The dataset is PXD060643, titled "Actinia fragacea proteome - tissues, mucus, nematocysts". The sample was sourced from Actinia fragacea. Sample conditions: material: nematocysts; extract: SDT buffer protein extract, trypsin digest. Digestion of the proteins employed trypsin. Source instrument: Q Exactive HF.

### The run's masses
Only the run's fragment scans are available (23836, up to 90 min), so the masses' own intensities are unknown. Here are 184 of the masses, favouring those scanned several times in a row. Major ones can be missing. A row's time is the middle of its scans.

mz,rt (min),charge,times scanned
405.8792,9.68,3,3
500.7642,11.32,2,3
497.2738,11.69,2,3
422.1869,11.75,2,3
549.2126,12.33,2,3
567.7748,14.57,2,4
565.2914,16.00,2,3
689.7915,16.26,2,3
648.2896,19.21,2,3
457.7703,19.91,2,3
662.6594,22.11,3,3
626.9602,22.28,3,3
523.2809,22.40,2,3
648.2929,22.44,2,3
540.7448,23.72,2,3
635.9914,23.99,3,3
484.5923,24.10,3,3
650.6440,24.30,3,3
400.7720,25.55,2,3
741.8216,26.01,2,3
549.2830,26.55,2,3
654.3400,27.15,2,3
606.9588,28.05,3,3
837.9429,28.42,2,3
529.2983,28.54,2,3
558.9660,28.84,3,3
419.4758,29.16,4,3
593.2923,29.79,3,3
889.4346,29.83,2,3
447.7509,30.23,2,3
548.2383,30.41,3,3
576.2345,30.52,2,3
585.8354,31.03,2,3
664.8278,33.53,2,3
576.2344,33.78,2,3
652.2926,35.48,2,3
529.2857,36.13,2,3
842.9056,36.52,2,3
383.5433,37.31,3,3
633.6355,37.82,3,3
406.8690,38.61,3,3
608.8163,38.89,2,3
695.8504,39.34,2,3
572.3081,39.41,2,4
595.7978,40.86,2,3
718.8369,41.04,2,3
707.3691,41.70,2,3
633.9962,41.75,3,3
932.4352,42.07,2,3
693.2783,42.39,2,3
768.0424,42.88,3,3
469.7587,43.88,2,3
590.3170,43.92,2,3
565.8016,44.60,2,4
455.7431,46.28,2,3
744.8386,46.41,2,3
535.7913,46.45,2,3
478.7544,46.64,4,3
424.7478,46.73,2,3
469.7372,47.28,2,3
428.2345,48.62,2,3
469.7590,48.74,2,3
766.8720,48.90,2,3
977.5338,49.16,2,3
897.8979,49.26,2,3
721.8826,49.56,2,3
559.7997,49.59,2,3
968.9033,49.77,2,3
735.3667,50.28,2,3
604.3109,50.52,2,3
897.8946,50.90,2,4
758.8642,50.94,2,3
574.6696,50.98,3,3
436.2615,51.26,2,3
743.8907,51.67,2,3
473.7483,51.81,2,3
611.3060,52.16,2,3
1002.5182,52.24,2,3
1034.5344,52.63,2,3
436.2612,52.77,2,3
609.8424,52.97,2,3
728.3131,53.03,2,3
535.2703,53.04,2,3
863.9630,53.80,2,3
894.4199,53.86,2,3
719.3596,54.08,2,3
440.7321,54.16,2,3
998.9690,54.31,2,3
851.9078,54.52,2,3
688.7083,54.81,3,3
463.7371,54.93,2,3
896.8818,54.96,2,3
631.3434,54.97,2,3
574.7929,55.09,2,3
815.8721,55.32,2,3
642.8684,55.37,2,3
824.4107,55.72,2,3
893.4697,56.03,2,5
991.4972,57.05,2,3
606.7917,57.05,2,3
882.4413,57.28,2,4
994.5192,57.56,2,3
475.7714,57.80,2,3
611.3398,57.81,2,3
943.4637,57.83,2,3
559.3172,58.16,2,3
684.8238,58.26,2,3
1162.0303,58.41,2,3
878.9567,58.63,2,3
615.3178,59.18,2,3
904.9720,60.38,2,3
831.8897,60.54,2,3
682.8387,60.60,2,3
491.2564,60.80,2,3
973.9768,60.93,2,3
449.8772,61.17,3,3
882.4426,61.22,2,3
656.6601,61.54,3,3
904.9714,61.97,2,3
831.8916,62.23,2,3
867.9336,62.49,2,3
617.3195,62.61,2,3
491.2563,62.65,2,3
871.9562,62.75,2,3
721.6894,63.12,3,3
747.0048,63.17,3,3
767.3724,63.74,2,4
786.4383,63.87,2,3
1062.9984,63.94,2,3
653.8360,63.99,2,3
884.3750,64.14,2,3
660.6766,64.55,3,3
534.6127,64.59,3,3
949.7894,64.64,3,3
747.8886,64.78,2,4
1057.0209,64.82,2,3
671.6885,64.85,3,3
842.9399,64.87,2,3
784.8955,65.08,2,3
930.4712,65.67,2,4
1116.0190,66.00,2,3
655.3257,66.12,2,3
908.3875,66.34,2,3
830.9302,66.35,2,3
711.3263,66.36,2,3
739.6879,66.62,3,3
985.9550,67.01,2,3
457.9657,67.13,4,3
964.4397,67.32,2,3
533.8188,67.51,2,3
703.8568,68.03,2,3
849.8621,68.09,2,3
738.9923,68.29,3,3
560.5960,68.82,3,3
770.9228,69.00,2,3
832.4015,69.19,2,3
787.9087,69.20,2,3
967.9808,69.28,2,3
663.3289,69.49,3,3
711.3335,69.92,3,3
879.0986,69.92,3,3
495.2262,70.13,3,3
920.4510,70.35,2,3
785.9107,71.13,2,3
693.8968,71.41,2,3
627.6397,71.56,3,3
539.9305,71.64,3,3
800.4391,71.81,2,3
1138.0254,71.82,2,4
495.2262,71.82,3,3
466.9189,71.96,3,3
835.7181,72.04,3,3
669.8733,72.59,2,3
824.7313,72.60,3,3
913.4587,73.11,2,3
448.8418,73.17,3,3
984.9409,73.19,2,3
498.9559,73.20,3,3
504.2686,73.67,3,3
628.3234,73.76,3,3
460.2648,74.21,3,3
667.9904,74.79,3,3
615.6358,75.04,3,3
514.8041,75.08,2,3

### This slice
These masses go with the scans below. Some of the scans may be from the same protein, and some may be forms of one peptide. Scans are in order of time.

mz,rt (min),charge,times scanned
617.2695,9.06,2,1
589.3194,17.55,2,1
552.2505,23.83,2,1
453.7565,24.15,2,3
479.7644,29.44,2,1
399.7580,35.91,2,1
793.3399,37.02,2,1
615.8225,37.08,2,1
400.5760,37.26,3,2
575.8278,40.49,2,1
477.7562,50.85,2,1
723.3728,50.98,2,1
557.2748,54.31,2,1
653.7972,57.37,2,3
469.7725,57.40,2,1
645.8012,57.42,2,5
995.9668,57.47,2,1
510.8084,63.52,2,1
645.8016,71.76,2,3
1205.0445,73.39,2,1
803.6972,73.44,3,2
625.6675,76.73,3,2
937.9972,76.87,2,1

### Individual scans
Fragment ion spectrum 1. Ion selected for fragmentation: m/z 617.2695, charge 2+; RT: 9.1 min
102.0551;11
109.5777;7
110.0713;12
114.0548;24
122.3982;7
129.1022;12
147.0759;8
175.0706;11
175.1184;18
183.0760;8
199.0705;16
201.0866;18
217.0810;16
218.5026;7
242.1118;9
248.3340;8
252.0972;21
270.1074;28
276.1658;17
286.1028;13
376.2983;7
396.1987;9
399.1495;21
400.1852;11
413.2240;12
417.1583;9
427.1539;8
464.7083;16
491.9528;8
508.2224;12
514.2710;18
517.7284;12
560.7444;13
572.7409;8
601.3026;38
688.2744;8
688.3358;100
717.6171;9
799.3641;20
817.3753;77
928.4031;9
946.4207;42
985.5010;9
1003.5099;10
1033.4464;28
Leading candidate: [Acetyl]-ASSEESSTHTR
How sure: 99%
Protein: Krueppel-like factor 3 isoform X1 (LOC116287338, A0A6P8H2P6, Actinia tenebrosa)
Annotation: immonium E 102.0551; immonium H 110.0713; b1 114.0548; int SS-CO 147.0759; int SS 175.0706; y1 175.1184; b2-H2O 183.0760; int SE-H2O 199.0705; b2 201.0866; int SE 217.0810; b3-H2O 270.1074; y2 276.1658; y3-NH3 396.1987; b4-H2O 399.1495; y7-H2O++ 400.1852; y3 413.2240; b4 417.1583; y8-H2O++ 464.7083; y9-H2O++ 508.2224; y4 514.2710; y10++ 560.7444; y5 601.3026; y6 688.3358; y7-H2O 799.3641; y7 817.3753; y8-H2O 928.4031; y8 946.4207; y9 1033.4464

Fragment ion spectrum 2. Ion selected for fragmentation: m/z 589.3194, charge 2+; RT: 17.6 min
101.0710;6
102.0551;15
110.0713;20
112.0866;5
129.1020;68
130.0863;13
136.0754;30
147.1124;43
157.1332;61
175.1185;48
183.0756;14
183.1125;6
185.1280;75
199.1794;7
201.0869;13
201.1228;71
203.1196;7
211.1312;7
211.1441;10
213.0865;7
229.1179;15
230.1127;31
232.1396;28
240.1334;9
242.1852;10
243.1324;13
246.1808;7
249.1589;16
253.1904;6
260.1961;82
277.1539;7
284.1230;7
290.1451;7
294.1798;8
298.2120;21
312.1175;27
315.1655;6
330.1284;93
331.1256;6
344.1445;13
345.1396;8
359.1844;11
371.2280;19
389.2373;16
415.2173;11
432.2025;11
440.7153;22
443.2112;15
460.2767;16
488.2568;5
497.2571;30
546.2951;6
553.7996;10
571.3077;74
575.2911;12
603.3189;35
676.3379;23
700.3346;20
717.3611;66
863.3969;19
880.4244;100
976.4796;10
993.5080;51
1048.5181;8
Leading candidate: ALLYNGQKDR
How sure: 99%
Protein: DELTA-actitoxin-Afr1a (B9W5G6, Actinia fragacea) (or a close relative)
Annotation: immonium Q 101.0710; immonium R-NH3 112.0866; immonium Y 136.0754; a2 157.1332; y1 175.1185; b2 185.1280; int LY-CO 249.1589; int LY 277.1539; y2 290.1451; b3 298.2120; y6++ 359.1844; y7-NH3++ 432.2025; y7++ 440.7153; y8-H2O++ 488.2568; y8++ 497.2571; y4 546.2951; y9++ 553.7996; y5 603.3189; y6-NH3 700.3346; y6 717.3611; y7-NH3 863.3969; y7 880.4244; y8-NH3 976.4796; y8 993.5080

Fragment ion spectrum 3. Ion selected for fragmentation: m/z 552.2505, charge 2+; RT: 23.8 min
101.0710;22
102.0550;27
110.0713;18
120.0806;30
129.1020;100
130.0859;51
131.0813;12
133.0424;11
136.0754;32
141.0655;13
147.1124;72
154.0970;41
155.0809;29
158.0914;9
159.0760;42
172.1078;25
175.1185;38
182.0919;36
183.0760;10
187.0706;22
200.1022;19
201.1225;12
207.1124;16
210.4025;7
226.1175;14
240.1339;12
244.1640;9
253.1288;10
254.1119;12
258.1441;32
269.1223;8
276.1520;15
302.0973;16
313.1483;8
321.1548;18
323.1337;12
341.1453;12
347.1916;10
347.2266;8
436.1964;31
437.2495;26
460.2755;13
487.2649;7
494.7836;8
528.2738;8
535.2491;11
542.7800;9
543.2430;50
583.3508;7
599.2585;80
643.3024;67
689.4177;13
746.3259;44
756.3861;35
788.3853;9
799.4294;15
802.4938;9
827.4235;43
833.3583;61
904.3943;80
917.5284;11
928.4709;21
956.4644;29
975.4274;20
Leading candidate: QAASFYC[Carbamidomethyl]TR
How sure: 99%
Protein: 4-hydroxyphenylpyruvate dioxygenase (LOC116288807, A0A6P8H8F0, Actinia tenebrosa)
Annotation: a1 101.0710; immonium F 120.0806; immonium C(cam) 133.0424; immonium Y 136.0754; y1-NH3 158.0914; a2 172.1078; y1 175.1185; b2-H2O 182.0919; b2-NH3 183.0760; b2 200.1022; b3-H2O 253.1288; b3-NH3 254.1119; b4-NH3 341.1453; y3 436.1964; precursor-H2O++ 543.2430; y4 599.2585; y5 746.3259; y6 833.3583; y7 904.3943; y8 975.4274
Apparently also in the isolation window: ERLEDLAEK (2+, m/z 551.79): y1 147.1124; y2 276.1520; y3 347.1916; y4 460.2755; b4 528.2738; b5 643.3024; b6 756.3861; b7 827.4235; b8 956.4644

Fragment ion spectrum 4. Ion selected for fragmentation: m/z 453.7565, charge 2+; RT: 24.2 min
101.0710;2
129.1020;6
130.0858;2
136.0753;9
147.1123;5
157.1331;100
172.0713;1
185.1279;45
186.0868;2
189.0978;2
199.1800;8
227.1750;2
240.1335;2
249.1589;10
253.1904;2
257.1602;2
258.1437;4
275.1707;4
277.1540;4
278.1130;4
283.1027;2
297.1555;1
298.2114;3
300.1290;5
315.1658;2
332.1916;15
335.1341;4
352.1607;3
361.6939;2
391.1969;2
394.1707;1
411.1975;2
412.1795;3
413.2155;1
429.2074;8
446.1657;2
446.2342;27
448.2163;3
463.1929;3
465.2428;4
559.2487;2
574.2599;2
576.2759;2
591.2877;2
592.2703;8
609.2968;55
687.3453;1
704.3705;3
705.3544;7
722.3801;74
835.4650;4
Compared with scan 2, the neutral mass is about 271.13 Da lighter. The peaks in common include that scan's b2 and b3. Moved by the same mass: that scan's y4 to 275.1707 (y2 here), y5 to 332.1916 (y3 here), y6 to 446.2342 (y4 here), y7 to 609.2968 (y5 here), y8 to 722.3801 (y6 here).
Leading candidate: ALLYNGQK
How sure: 99%
Protein: DELTA-actitoxin-Afr1a (B9W5G6, Actinia fragacea)
Annotation: immonium Q 101.0710; y1-H2O 129.1020; y1-NH3 130.0858; immonium Y 136.0753; y1 147.1123; a2 157.1331; int NG 172.0713; b2 185.1279; int GQ 186.0868; int LL-CO 199.1800; int LL 227.1750; int LY-CO 249.1589; y2-H2O 257.1602; y2-NH3 258.1437; y2 275.1707; int LY 277.1540; int YN 278.1130; b3 298.2114; int NGQ 300.1290; y3-NH3 315.1658; y3 332.1916; int YNG 335.1341; y6++ 361.6939; int LYN 391.1969; y4-NH3 429.2074; y4 446.2342; int LYNG 448.2163; int YNGQ 463.1929; y5-NH3 592.2703; y5 609.2968; y6-NH3 705.3544; y6 722.3801; y7 835.4650

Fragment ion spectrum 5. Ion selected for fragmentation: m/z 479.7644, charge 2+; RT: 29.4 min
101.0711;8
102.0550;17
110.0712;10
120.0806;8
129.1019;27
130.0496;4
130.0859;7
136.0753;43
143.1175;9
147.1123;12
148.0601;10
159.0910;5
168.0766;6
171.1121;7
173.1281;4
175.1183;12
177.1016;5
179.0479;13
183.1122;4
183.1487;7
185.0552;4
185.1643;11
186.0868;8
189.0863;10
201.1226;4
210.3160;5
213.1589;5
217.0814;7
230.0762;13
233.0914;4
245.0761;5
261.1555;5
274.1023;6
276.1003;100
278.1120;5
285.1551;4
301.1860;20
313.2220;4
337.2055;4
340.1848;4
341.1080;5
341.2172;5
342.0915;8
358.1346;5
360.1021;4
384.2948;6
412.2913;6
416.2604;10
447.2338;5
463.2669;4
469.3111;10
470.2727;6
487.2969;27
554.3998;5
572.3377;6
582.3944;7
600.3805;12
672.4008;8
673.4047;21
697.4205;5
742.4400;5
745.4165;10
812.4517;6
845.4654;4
Leading candidate: KIAVGIDNE
How sure: 90%
Protein: DELTA-actitoxin-Afr1a (B9W5G6, Actinia fragacea)
Annotation: immonium E 102.0550; y1-H2O 130.0496; y1 148.0601; y2-NH3 245.0761; b3 313.2220; y3-NH3 360.1021; a4 384.2948; b4 412.2913; b5 469.3111; a6 554.3998; b6 582.3944; b7 697.4205

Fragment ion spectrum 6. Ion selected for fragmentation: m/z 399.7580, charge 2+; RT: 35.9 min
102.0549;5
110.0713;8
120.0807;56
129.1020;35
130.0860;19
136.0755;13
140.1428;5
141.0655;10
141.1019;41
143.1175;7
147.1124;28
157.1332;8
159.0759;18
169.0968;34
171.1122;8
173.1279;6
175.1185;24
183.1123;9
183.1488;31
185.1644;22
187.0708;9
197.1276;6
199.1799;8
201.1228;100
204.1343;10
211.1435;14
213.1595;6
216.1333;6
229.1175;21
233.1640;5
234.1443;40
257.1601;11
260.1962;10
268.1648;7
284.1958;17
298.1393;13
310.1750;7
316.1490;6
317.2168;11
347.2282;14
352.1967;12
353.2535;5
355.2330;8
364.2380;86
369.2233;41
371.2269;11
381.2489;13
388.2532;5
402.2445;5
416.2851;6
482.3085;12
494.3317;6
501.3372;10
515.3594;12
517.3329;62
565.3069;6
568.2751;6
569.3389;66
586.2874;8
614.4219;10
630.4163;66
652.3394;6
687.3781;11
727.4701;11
Leading candidate: APLGLISK
How sure: 99%
Protein: von Willebrand factor A domain-containing protein 5A-like (LOC116306255, A0A6P8IY95, Actinia tenebrosa)
Annotation: y1-H2O 129.1020; y1-NH3 130.0860; a2 141.1019; y1 147.1124; b2 169.0968; y2-H2O 216.1333; y2 234.1443; int PLG 268.1648; int LGL 284.1958; y3 347.2282; y7-H2O++ 355.2330; y7++ 364.2380; int GLIS 371.2269; int PLGL 381.2489; int PLGLI 494.3317; y5 517.3329; y6 630.4163; y7 727.4701

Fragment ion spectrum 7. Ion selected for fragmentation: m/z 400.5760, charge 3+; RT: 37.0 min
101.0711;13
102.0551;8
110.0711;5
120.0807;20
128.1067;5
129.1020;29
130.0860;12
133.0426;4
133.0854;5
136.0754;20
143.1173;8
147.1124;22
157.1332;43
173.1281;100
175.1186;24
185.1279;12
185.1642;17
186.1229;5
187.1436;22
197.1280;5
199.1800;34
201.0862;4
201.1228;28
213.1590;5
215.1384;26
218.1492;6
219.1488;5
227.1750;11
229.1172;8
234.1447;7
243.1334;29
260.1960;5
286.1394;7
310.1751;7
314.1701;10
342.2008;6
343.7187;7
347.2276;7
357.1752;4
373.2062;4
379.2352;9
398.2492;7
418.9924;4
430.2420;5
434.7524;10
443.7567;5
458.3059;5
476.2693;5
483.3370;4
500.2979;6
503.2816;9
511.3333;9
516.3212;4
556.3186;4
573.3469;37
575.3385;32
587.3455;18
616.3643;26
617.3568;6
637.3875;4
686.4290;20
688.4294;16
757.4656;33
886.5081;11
Leading candidate: TVLEALGNVKR
How sure: 99%
Protein: DELTA-actitoxin-Afr1a (B9W5G6, Actinia fragacea)
Annotation: immonium E 102.0551; a2 173.1281; y1 175.1186; b2 201.1228; int LEA 314.1701; int VLE 342.2008; y6++ 343.7187; y7++ 379.2352; y8-H2O++ 434.7524; y8++ 443.7567; y9++ 500.2979; y4 516.3212; y5-NH3 556.3186; y5 573.3469; y6 686.4290; y7 757.4656; y8 886.5081

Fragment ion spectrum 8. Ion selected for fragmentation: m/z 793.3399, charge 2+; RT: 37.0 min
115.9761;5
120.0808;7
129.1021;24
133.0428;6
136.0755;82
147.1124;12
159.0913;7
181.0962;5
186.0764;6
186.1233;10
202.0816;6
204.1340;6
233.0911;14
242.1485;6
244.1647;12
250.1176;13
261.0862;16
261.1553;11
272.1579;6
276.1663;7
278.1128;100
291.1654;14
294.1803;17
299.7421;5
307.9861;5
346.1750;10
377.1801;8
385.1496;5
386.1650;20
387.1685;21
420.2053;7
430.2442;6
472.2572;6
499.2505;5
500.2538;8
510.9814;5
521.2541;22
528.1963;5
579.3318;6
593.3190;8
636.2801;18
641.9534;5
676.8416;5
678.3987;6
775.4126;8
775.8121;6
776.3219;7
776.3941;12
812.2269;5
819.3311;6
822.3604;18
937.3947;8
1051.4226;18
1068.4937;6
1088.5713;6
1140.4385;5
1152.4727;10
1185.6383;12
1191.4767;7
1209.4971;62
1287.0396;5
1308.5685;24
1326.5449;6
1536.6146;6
Leading candidate: YNVGTNDWDTESGK
How sure: 99%
Protein: Phosphatidylinositol 4,5-bisphosphate 5-phosphatase A-like (LOC116305212, A0A6P8IYP9, Actinia tenebrosa)
Annotation: y1-H2O 129.1021; immonium Y 136.0755; y1 147.1124; immonium W 159.0913; y2-H2O 186.1233; y2 204.1340; a2 250.1176; b2-NH3 261.0862; b2 278.1128; y3 291.1654; b3 377.1801; y4 420.2053; y5 521.2541; y6 636.2801; y7 822.3604; y8 937.3947; y9 1051.4226; y10 1152.4727; y11-H2O 1191.4767; y11 1209.4971; y12 1308.5685

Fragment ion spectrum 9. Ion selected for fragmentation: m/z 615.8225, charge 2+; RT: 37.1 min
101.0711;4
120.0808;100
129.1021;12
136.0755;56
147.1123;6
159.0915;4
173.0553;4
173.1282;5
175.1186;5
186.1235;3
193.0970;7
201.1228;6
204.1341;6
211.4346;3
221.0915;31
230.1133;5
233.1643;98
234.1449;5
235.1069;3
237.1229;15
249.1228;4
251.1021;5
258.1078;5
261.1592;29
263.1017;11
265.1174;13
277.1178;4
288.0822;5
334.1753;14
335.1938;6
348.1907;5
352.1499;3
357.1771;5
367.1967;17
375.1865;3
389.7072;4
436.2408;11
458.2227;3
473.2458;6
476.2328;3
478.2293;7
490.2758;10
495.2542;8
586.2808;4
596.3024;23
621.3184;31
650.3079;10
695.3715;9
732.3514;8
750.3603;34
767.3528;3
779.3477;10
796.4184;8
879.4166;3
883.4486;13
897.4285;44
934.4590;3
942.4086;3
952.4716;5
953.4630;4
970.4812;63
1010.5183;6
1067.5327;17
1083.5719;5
Leading candidate: FLSSTVTQYGK
How sure: 99%
Protein: Apoptosis inhibitor 5-like (LOC116306819, A0A6P8J5X7, Actinia tenebrosa)
Annotation: immonium Q 101.0711; immonium F 120.0808; y1-H2O 129.1021; immonium Y 136.0755; y1 147.1123; int LS-CO 173.1282; y2-H2O 186.1235; int LS 201.1228; y2 204.1341; int TQ 230.1133; a2 233.1643; b2 261.1592; b3 348.1907; y3 367.1967; int SSTV 375.1865; y7-H2O++ 389.7072; y4-NH3 478.2293; y4 495.2542; y5 596.3024; y6 695.3715; y7 796.4184; y8 883.4486; y9-H2O 952.4716; y9-NH3 953.4630; y9 970.4812; y10 1083.5719
Apparently also in the isolation window: YGLFEGQTTSK (2+, m/z 615.81): b2 221.0915; y2 234.1449; b3 334.1753; y3 335.1938; y4 436.2408; y6 621.3184; y7 750.3603; y8 897.4285; y9 1010.5183; y10 1067.5327

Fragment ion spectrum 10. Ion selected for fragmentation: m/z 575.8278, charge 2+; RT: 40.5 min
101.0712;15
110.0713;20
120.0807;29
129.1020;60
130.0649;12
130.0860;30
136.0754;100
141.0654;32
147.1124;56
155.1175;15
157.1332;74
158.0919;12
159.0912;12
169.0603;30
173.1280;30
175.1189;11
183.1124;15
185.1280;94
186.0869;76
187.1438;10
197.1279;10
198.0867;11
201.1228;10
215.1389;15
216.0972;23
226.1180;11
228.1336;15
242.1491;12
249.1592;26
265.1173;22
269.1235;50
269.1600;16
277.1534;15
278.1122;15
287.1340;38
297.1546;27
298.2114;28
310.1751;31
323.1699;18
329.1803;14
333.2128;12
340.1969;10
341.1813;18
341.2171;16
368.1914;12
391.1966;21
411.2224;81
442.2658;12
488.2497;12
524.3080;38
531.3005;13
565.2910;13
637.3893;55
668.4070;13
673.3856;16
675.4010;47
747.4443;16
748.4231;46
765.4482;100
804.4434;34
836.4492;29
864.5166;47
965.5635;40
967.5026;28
Leading candidate: ANTVQLITYK
How sure: 99%
Protein: Phosphatidylinositol 4,5-bisphosphate 5-phosphatase A-like (LOC116305212, A0A6P8IYP9, Actinia tenebrosa)
Annotation: immonium Q 101.0712; y1-H2O 129.1020; y1-NH3 130.0860; immonium Y 136.0754; y1 147.1124; a2 158.0919; b2-NH3 169.0603; int TV-CO 173.1280; int TV-H2O 183.1124; b2 186.0869; int IT-CO 187.1438; int IT-H2O 197.1279; int NT-H2O 198.0867; int TV 201.1228; int IT 215.1389; int NT 216.0972; int VQ 228.1336; int QL 242.1491; int TY 265.1173; b3-H2O 269.1235; b3 287.1340; y2 310.1751; int TVQ 329.1803; int VQL 341.2171; b4-H2O 368.1914; y3 411.2224; int TVQL 442.2658; y4 524.3080; y9-H2O++ 531.3005; y5 637.3893; y6-H2O 747.4443; y6-NH3 748.4231; y6 765.4482; y7 864.5166; y8 965.5635

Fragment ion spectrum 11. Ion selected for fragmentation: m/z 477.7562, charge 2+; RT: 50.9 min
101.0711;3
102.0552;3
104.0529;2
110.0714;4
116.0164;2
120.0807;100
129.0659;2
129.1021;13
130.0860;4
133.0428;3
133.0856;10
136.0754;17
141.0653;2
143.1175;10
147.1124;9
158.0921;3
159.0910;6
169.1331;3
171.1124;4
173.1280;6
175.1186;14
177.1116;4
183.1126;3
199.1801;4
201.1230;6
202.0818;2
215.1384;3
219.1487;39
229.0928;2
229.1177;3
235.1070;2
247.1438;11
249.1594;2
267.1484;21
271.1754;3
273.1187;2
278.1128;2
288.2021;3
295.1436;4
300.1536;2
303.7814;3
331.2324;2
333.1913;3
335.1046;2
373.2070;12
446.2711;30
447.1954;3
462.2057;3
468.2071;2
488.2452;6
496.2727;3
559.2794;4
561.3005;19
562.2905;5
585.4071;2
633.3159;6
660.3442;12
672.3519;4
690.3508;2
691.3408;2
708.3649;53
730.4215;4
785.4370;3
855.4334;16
Leading candidate: VFFDGTLR
How sure: 99%
Protein: Collagen triple helix repeat-containing protein 1-like (LOC116300509, A0A6P8IAQ0, Actinia tenebrosa)
Annotation: immonium F 120.0807; y1-NH3 158.0921; y1 175.1186; int TL 215.1384; a2 219.1487; b2 247.1438; int FF-CO 267.1484; y2-NH3 271.1754; y2 288.2021; int FF 295.1436; y4 446.2711; y5 561.3005; y6-H2O 690.3508; y6-NH3 691.3408; y6 708.3649; y7 855.4334

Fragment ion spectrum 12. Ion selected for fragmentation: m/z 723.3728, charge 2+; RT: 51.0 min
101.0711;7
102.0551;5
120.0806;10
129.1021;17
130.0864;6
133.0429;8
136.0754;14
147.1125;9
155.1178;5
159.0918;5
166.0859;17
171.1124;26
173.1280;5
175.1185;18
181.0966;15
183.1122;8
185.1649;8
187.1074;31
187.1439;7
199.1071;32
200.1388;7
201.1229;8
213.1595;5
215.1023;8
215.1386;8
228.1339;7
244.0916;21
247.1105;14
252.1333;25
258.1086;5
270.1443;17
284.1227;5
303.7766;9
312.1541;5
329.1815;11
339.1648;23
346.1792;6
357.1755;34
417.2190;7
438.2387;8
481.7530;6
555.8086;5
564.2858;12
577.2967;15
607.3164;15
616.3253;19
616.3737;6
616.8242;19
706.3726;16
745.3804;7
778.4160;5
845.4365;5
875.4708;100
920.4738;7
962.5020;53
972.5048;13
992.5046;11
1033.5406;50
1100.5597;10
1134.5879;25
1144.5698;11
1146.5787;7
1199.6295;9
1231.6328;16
Leading candidate: DVPTASPTLFAGNR
How sure: 99%
Protein: von Willebrand factor A domain-containing protein 5A-like (LOC116306255, A0A6P8IY95, Actinia tenebrosa)
Annotation: immonium F 120.0806; int PT-CO 171.1124; y1 175.1185; int PT-H2O 181.0966; a2 187.1074; int TL-CO 187.1439; int PT 199.1071; b2 215.1023; int TL 215.1386; int PTA-H2O 252.1333; int PTA 270.1443; b3 312.1541; y3 346.1792; int PTAS 357.1755; y4 417.2190; y8++ 438.2387; y9++ 481.7530; y5 564.2858; y12-H2O++ 607.3164; y12++ 616.3253; y12++ 13C 616.8242; y7 778.4160; y8 875.4708; y9 962.5020; y10 1033.5406; b11 1100.5597; y11 1134.5879; y12 1231.6328

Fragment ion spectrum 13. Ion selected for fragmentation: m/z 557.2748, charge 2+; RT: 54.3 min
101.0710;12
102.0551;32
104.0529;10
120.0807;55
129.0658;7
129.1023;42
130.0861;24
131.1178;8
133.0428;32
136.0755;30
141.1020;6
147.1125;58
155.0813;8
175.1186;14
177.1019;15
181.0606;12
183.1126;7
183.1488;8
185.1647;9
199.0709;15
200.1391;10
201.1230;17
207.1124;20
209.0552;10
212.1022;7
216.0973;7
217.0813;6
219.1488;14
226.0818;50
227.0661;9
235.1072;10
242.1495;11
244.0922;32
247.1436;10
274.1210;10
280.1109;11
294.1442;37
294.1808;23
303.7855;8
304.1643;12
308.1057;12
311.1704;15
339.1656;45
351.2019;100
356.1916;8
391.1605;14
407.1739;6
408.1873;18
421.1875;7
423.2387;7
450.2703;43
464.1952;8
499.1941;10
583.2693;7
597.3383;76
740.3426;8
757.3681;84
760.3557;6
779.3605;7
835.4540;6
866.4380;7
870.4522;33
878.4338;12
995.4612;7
Leading candidate: ENLC[Carbamidomethyl]FVGFK
How sure: 99%
Protein: Phosphatidylinositol 4,5-bisphosphate 5-phosphatase A-like (LOC116305212, A0A6P8IYP9, Actinia tenebrosa)
Annotation: a1 102.0551; immonium F 120.0807; y1-H2O 129.1023; y1-NH3 130.0861; immonium C(cam) 133.0428; y1 147.1125; a2 216.0973; int FV-CO 219.1488; b2-H2O 226.0818; b2-NH3 227.0661; b2 244.0922; int FV 247.1436; int LC[Carbamidomethyl] 274.1210; int C[Carbamidomethyl]F-CO 280.1109; y2 294.1808; int FVG 304.1643; int C[Carbamidomethyl]F 308.1057; b3-H2O 339.1656; y3 351.2019; int C[Carbamidomethyl]FV 407.1739; int LC[Carbamidomethyl]F 421.1875; y4 450.2703; int C[Carbamidomethyl]FVG 464.1952; b4-H2O 499.1941; y5 597.3383; y6-NH3 740.3426; y6 757.3681; y7 870.4522

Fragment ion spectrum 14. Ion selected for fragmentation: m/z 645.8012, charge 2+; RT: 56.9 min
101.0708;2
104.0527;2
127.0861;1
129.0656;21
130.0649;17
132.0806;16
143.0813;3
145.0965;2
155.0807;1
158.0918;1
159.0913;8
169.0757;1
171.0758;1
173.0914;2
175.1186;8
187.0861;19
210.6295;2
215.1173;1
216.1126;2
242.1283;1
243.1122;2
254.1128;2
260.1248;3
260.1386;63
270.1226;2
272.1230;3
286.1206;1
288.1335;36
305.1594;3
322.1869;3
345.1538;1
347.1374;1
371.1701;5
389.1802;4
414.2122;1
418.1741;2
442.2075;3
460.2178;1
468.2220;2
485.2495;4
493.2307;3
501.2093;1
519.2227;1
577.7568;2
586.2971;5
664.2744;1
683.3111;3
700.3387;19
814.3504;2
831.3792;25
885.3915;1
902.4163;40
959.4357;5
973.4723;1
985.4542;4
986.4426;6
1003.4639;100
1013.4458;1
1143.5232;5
Leading candidate: TWTAMNTYFR
How sure: 99%
Protein: DELTA-actitoxin-Afr1a (B9W5G6, Actinia fragacea)
Annotation: immonium M 104.0527; int TA-CO 145.0965; int TA-H2O 155.0807; y1-NH3 158.0918; immonium W 159.0913; int TA 173.0914; y1 175.1186; a2 260.1386; b2-H2O 270.1226; b2 288.1335; y2-NH3 305.1594; y2 322.1869; int MNT 347.1374; b3-H2O 371.1701; b3 389.1802; int TAMN 418.1741; b4-H2O 442.2075; b4 460.2178; y3-NH3 468.2220; y3 485.2495; y8-H2O++ 493.2307; y4 586.2971; y5-NH3 683.3111; y5 700.3387; y6-NH3 814.3504; y6 831.3792; y7-NH3 885.3915; y7 902.4163; y8-H2O 985.4542; y8-NH3 986.4426; y8 1003.4639

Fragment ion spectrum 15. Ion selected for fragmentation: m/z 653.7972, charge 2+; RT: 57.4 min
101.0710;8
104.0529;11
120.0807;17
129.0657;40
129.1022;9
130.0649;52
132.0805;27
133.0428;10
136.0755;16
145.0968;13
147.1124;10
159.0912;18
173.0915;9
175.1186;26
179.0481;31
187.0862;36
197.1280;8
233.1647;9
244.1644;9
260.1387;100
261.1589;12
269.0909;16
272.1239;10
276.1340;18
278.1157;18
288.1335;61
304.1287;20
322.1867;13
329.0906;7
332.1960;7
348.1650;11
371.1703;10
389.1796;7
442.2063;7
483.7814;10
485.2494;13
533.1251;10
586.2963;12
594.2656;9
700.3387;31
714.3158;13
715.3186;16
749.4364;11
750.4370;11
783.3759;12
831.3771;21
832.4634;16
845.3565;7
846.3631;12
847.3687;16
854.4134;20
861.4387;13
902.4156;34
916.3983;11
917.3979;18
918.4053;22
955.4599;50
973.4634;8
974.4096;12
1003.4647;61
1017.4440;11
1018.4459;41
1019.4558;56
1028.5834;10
Relative to scan 14, this peptide measures about 15.99 Da heavier. Recurring here: scan 14's b2, b3, y1, y2, y3, y4 and y5. Shifted by that mass: that scan's y6 to 847.3687, y7 to 918.4053, y8 to 1019.4558.
Leading candidate: TWTAM[Oxidation]NTYFR
How sure: 99%
Protein: DELTA-actitoxin-Afr1a (B9W5G6, Actinia fragacea)
Annotation: immonium M 104.0529; immonium F 120.0807; immonium Y 136.0755; immonium W 159.0912; y1 175.1186; a2 260.1387; b2 288.1335; y2 322.1867; b3-H2O 371.1703; b3 389.1796; b4-H2O 442.2063; y3 485.2494; y4 586.2963; y9-H2O++ 594.2656; y5 700.3387; y6-CH4SO 783.3759; y6 847.3687; y7-CH4SO 854.4134; y7 918.4053; y8-CH4SO 955.4599; y8 1019.4558

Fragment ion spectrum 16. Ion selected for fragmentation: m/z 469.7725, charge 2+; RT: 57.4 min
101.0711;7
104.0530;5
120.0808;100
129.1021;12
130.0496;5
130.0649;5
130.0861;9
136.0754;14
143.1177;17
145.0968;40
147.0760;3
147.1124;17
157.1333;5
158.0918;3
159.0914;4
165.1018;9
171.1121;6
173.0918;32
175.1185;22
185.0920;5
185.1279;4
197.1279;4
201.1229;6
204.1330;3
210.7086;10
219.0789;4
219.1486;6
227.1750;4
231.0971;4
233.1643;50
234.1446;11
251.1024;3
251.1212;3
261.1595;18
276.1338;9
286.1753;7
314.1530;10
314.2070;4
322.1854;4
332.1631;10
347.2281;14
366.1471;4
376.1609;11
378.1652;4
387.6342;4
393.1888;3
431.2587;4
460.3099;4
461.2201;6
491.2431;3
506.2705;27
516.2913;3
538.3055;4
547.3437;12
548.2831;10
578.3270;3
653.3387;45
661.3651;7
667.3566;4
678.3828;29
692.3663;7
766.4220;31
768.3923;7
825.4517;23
Leading candidate: IFMSILSK
How sure: 99%
Protein: Apoptosis inhibitor 5-like (LOC116306819, A0A6P8J5X7, Actinia tenebrosa)
Annotation: immonium M 104.0530; immonium F 120.0808; y1-H2O 129.1021; y1-NH3 130.0861; y1 147.1124; a2 233.1643; y2 234.1446; b2 261.1595; int MSI-H2O 314.1530; int SIL 314.2070; int MSI 332.1631; y3 347.2281; int FMS 366.1471; y4 460.3099; b4-H2O 461.2201; y5 547.3437; y6 678.3828; y7 825.4517

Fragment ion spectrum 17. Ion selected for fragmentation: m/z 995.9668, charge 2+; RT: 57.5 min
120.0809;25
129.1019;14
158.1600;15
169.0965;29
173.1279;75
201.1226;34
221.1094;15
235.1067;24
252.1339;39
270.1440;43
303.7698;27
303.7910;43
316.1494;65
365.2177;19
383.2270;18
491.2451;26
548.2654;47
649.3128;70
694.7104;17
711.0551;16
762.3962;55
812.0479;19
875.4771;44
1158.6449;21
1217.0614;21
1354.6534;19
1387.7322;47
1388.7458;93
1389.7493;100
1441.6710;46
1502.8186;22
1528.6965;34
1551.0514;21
Leading candidate: TVDFSSDSNYLLTGSQEK
How sure: 99%
Protein: Serine-threonine kinase receptor-associated protein (LOC116289445, A0A6P8H9N1, Actinia tenebrosa)
Annotation: immonium F 120.0809; y1-H2O 129.1019; a2 173.1279; b2 201.1226; int FS 235.1067; b3 316.1494; y4 491.2451; y5 548.2654; y6 649.3128; y7 762.3962; y8 875.4771; y12 1354.6534; y13 1441.6710; y14 1528.6965

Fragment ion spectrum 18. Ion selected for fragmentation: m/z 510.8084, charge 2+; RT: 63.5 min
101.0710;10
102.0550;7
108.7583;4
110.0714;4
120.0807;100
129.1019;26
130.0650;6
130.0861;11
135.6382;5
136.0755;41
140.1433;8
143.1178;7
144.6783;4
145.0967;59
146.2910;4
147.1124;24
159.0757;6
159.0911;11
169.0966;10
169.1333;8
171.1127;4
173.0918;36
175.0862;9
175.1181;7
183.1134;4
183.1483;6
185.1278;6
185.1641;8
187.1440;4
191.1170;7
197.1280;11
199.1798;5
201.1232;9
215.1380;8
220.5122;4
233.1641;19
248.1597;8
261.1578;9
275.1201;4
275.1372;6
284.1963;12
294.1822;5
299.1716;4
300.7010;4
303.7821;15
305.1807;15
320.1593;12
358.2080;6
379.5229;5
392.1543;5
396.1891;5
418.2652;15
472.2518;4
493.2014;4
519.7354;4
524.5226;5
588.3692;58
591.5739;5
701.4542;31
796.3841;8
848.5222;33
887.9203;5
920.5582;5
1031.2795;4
Leading candidate: TAFLGLLGTK
How sure: 99%
Protein: Phosphatidylinositol 4,5-bisphosphate 5-phosphatase A-like (LOC116305212, A0A6P8IYP9, Actinia tenebrosa)
Annotation: immonium F 120.0807; y1-H2O 129.1019; y1-NH3 130.0861; int LG-CO 143.1178; a2 145.0967; y1 147.1124; int GT 159.0757; int LG 171.1127; b2 173.0918; int FL-CO 233.1641; y2 248.1597; int FL 261.1578; int LGL 284.1963; y3 305.1807; b3 320.1593; y4 418.2652; b5-H2O 472.2518; y6 588.3692; y7 701.4542; y8 848.5222

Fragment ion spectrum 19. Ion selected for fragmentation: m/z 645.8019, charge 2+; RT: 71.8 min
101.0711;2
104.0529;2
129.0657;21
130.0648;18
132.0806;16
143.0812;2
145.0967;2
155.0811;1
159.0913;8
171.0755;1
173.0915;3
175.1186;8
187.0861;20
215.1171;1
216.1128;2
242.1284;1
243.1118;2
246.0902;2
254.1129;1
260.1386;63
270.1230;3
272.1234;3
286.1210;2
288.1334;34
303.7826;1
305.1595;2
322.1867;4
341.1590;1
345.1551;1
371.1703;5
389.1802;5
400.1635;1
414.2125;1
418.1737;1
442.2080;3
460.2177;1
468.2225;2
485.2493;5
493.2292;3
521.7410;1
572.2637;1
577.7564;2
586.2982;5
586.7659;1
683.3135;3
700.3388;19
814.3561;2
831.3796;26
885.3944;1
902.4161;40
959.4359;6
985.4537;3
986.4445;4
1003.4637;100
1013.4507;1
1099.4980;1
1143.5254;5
Same precursor as scan 14, but 15 min later. Recurring here: that scan's y1, y2, y3, y4, y5, y6, y7 and y8.
Leading candidate: TWTAMNTYFR
How sure: 99%
Protein: DELTA-actitoxin-Afr1a (B9W5G6, Actinia fragacea)
Annotation: immonium M 104.0529; int TA-CO 145.0967; int TA-H2O 155.0811; immonium W 159.0913; int TA 173.0915; y1 175.1186; int MN 246.0902; a2 260.1386; b2-H2O 270.1230; b2 288.1334; y2-NH3 305.1595; y2 322.1867; b3-H2O 371.1703; b3 389.1802; int TAMN 418.1737; b4-H2O 442.2080; b4 460.2177; y3-NH3 468.2225; y3 485.2493; y8-H2O++ 493.2292; y4 586.2982; y9-NH3++ 586.7659; y5-NH3 683.3135; y5 700.3388; y6-NH3 814.3561; y6 831.3796; y7-NH3 885.3944; y7 902.4161; y8-H2O 985.4537; y8-NH3 986.4445; y8 1003.4637

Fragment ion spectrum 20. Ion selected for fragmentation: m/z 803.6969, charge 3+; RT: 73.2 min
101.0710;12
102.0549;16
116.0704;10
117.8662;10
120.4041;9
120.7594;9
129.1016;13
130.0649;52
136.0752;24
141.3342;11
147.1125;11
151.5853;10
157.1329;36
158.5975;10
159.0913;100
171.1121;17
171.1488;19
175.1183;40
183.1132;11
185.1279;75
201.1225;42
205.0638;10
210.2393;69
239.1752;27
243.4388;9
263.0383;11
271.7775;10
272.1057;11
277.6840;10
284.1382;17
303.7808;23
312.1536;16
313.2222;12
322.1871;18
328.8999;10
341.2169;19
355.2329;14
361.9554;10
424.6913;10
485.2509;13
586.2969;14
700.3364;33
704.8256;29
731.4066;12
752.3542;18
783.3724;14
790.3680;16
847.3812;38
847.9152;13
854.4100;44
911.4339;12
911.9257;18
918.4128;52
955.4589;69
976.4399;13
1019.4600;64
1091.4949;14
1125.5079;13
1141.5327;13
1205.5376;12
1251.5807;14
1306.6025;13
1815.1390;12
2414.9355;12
Relative to scan 15, the neutral mass is about 1102.49 Da heavier. The peaks in common include scan 15's y1, y2, y3, y4, y5, y6, y7 and y8.
Leading candidate: IAVGIDNESGM[Oxidation]TWTAM[Oxidation]NTYFR
How sure: 99%
Protein: a variant or close relative of DELTA-actitoxin-Afr1a (B9W5G6, Actinia fragacea)
Annotation: immonium E 102.0549; immonium Y 136.0752; a2 157.1329; immonium W 159.0913; y1 175.1183; b2 185.1279; a4 313.2222; y2 322.1871; b4 341.2169; y3 485.2509; y4 586.2969; y5 700.3364; y6-CH4SO 783.3724; y6 847.3812; y7-CH4SO 854.4100; y7 918.4128; y8-CH4SO 955.4589; y8 1019.4600; y9-CH4SO 1141.5327; y9 1205.5376

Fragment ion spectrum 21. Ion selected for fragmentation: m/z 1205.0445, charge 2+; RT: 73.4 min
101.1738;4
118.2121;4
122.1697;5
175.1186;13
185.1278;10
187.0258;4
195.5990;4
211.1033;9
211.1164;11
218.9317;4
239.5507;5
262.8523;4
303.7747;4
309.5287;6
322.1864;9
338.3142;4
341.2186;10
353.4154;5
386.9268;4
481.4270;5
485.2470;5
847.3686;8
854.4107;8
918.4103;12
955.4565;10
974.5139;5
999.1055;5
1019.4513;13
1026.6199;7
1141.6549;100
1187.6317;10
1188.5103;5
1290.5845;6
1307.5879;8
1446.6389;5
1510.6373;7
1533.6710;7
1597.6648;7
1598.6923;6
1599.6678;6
The same neutral mass as scan 20, at another charge and at about the same time. Recurring here: that scan's b2, b4, y1, y2, y3, y6, y7 and y8.
Leading candidate: IAVGIDNESGM[Oxidation]TWTAM[Oxidation]NTYFR
How sure: 99%
Protein: a variant or close relative of DELTA-actitoxin-Afr1a (B9W5G6, Actinia fragacea)
Annotation: y1 175.1186; b2 185.1278; y2 322.1864; b4 341.2186; y3 485.2470; y6 847.3686; y7-CH4SO 854.4107; y7 918.4103; y8-CH4SO 955.4565; y8 1019.4513; y9-NH3 1188.5103; y12-CH4SO 1446.6389; y12 1510.6373; y13-CH4SO 1533.6710; y13 1597.6648

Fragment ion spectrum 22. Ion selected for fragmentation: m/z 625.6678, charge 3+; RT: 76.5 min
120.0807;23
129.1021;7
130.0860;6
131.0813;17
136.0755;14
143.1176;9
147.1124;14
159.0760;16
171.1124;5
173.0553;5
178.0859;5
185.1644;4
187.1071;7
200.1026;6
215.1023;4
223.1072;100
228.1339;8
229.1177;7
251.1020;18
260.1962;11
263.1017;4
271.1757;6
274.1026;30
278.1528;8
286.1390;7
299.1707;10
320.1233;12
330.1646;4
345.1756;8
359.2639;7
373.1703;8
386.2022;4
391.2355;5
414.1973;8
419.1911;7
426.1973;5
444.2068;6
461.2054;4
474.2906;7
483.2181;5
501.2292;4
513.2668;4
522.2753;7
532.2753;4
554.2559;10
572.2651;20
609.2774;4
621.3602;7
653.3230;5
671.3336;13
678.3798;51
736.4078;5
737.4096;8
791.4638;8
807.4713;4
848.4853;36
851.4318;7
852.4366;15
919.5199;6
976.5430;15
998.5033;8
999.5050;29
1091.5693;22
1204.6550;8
Leading candidate: SADVAGAVIDGAGLGFDVLK
How sure: 99%
Protein: DELTA-actitoxin-Afr1a (B9W5G6, Actinia fragacea)
Annotation: immonium F 120.0807; y1-H2O 129.1021; y1-NH3 130.0860; a2 131.0813; int VA-CO 143.1176; y1 147.1124; b2 159.0760; int VA 171.1124; int DG 173.0553; int DV-CO 187.1071; int AGA 200.1026; int DV 215.1023; int VAG 228.1339; int ID 229.1177; y2 260.1962; int FD 263.1017; b3 274.1026; int ADV 286.1390; int VAGA 299.1707; int GFD 320.1233; a4 345.1756; y3 359.2639; b4 373.1703; int GFDV 419.1911; b5-H2O 426.1973; b5 444.2068; y4 474.2906; b6-H2O 483.2181; b6 501.2292; b7-H2O 554.2559; b7 572.2651; y5 621.3602; b8-H2O 653.3230; b8 671.3336; y6 678.3798; y7 791.4638; y8 848.4853; y9 919.5199; y10 976.5430; y11 1091.5693; y12 1204.6550
Apparently also in the isolation window: SYFDTIMIMK (2+, m/z 624.80): b2 251.1020; y2 278.1528; y3 391.2355; y4 522.2753; y6 736.4078; y7 851.4318; y8 998.5033

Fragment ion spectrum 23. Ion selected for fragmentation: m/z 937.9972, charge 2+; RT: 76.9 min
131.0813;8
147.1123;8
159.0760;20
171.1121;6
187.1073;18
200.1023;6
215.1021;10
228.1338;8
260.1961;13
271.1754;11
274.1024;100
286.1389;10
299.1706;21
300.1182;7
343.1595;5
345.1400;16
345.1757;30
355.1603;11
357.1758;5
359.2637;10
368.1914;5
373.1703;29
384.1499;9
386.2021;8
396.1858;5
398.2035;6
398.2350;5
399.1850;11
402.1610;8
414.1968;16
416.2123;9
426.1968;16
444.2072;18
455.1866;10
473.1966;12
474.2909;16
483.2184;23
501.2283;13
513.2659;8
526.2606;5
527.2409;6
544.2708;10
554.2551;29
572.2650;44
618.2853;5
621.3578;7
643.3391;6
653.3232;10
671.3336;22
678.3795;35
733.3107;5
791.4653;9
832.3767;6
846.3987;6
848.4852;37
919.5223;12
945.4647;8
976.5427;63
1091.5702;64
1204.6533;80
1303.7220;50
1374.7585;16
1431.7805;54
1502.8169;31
The same neutral mass as scan 22, at another charge and at about the same time. Recurring here: scan 22's y5, y6, y7, y8, y9, y10, y11 and y12.
Leading candidate: SADVAGAVIDGAGLGFDVLK
How sure: 99%
Protein: DELTA-actitoxin-Afr1a (B9W5G6, Actinia fragacea)
Annotation: a2 131.0813; y1 147.1123; b2 159.0760; int VA 171.1121; int DV-CO 187.1073; int AGA 200.1023; int DV 215.1021; int VAG 228.1338; y2 260.1961; b3 274.1024; int ADV 286.1389; int VAGA 299.1706; int DVAG 343.1595; a4 345.1757; b4-H2O 355.1603; int ADVA 357.1758; y3 359.2637; b4 373.1703; a5 416.2123; b5-H2O 426.1968; b5 444.2072; y4 474.2909; b6-H2O 483.2184; b6 501.2283; a7 544.2708; b7-H2O 554.2551; b7 572.2650; y5 621.3578; a8 643.3391; b8-H2O 653.3232; b8 671.3336; y6 678.3795; y7 791.4653; y8 848.4852; y9 919.5223; y10 976.5427; y11 1091.5702; y12 1204.6533; y13 1303.7220; y14 1374.7585; y15 1431.7805; y16 1502.8169

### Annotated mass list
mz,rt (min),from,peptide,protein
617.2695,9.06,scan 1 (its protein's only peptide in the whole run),[Acetyl]-ASSEESSTHTR,Krueppel-like factor 3 isoform X1 (A0A6P8H2P6) (rests on one peptide)
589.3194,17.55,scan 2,ALLYNGQKDR,DELTA-actitoxin-Afr1a (B9W5G6) (or a close relative)
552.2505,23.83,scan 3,QAASFYC[Carbamidomethyl]TR,4-hydroxyphenylpyruvate dioxygenase (A0A6P8H8F0)
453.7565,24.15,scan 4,ALLYNGQK,DELTA-actitoxin-Afr1a (B9W5G6)
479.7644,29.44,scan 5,KIAVGIDNE,DELTA-actitoxin-Afr1a (B9W5G6)
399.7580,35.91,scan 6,APLGLISK,von Willebrand factor A domain-containing protein 5A-like (A0A6P8IY95)
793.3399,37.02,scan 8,YNVGTNDWDTESGK,"Phosphatidylinositol 4,5-bisphosphate 5-phosphatase A-like (A0A6P8IYP9)"
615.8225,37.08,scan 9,FLSSTVTQYGK,Apoptosis inhibitor 5-like (A0A6P8J5X7)
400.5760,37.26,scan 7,TVLEALGNVKR,DELTA-actitoxin-Afr1a (B9W5G6)
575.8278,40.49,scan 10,ANTVQLITYK,"Phosphatidylinositol 4,5-bisphosphate 5-phosphatase A-like (A0A6P8IYP9)"
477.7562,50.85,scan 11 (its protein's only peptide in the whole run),VFFDGTLR,Collagen triple helix repeat-containing protein 1-like (A0A6P8IAQ0) (rests on one peptide)
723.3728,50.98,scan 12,DVPTASPTLFAGNR,von Willebrand factor A domain-containing protein 5A-like (A0A6P8IY95)
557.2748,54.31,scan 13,ENLC[Carbamidomethyl]FVGFK,"Phosphatidylinositol 4,5-bisphosphate 5-phosphatase A-like (A0A6P8IYP9)"
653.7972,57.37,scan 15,TWTAM[Oxidation]NTYFR,DELTA-actitoxin-Afr1a (B9W5G6)
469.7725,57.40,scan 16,IFMSILSK,Apoptosis inhibitor 5-like (A0A6P8J5X7)
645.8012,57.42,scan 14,TWTAMNTYFR,DELTA-actitoxin-Afr1a (B9W5G6)
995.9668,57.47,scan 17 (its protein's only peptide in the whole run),TVDFSSDSNYLLTGSQEK,Serine-threonine kinase receptor-associated protein (A0A6P8H9N1) (rests on one peptide)
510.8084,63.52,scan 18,TAFLGLLGTK,"Phosphatidylinositol 4,5-bisphosphate 5-phosphatase A-like (A0A6P8IYP9)"
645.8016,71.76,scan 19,TWTAMNTYFR,DELTA-actitoxin-Afr1a (B9W5G6)
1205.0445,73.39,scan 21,IAVGIDNESGM[Oxidation]TWTAM[Oxidation]NTYFR,a variant or close relative of DELTA-actitoxin-Afr1a (B9W5G6)
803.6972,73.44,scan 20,IAVGIDNESGM[Oxidation]TWTAM[Oxidation]NTYFR,a variant or close relative of DELTA-actitoxin-Afr1a (B9W5G6)
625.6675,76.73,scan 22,SADVAGAVIDGAGLGFDVLK,DELTA-actitoxin-Afr1a (B9W5G6)
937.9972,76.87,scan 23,SADVAGAVIDGAGLGFDVLK,DELTA-actitoxin-Afr1a (B9W5G6)

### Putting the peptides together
- Scans 2, 4, 5, 7, 14, 15, 19, 20, 21, 22 and 23: 7 peptides of DELTA-actitoxin-Afr1a (B9W5G6, Actinia fragacea) or of its close relatives.
- Scans 6 and 12: 2 peptides of von Willebrand factor A domain-containing protein 5A-like (LOC116306255, A0A6P8IY95, Actinia tenebrosa). These scans cover residues 2-9 and 477-490 of its 877 residues.
- Scans 8, 10, 13 and 18: 4 peptides of Phosphatidylinositol 4,5-bisphosphate 5-phosphatase A-like (LOC116305212, A0A6P8IYP9, Actinia tenebrosa). These scans cover residues 110-119, 218-226, 238-251 and 270-279 of its 433 residues.
- Scans 9 and 16: 2 peptides of Apoptosis inhibitor 5-like (LOC116306819, A0A6P8J5X7, Actinia tenebrosa). These scans cover residues 156-166 and 197-204 of its 547 residues.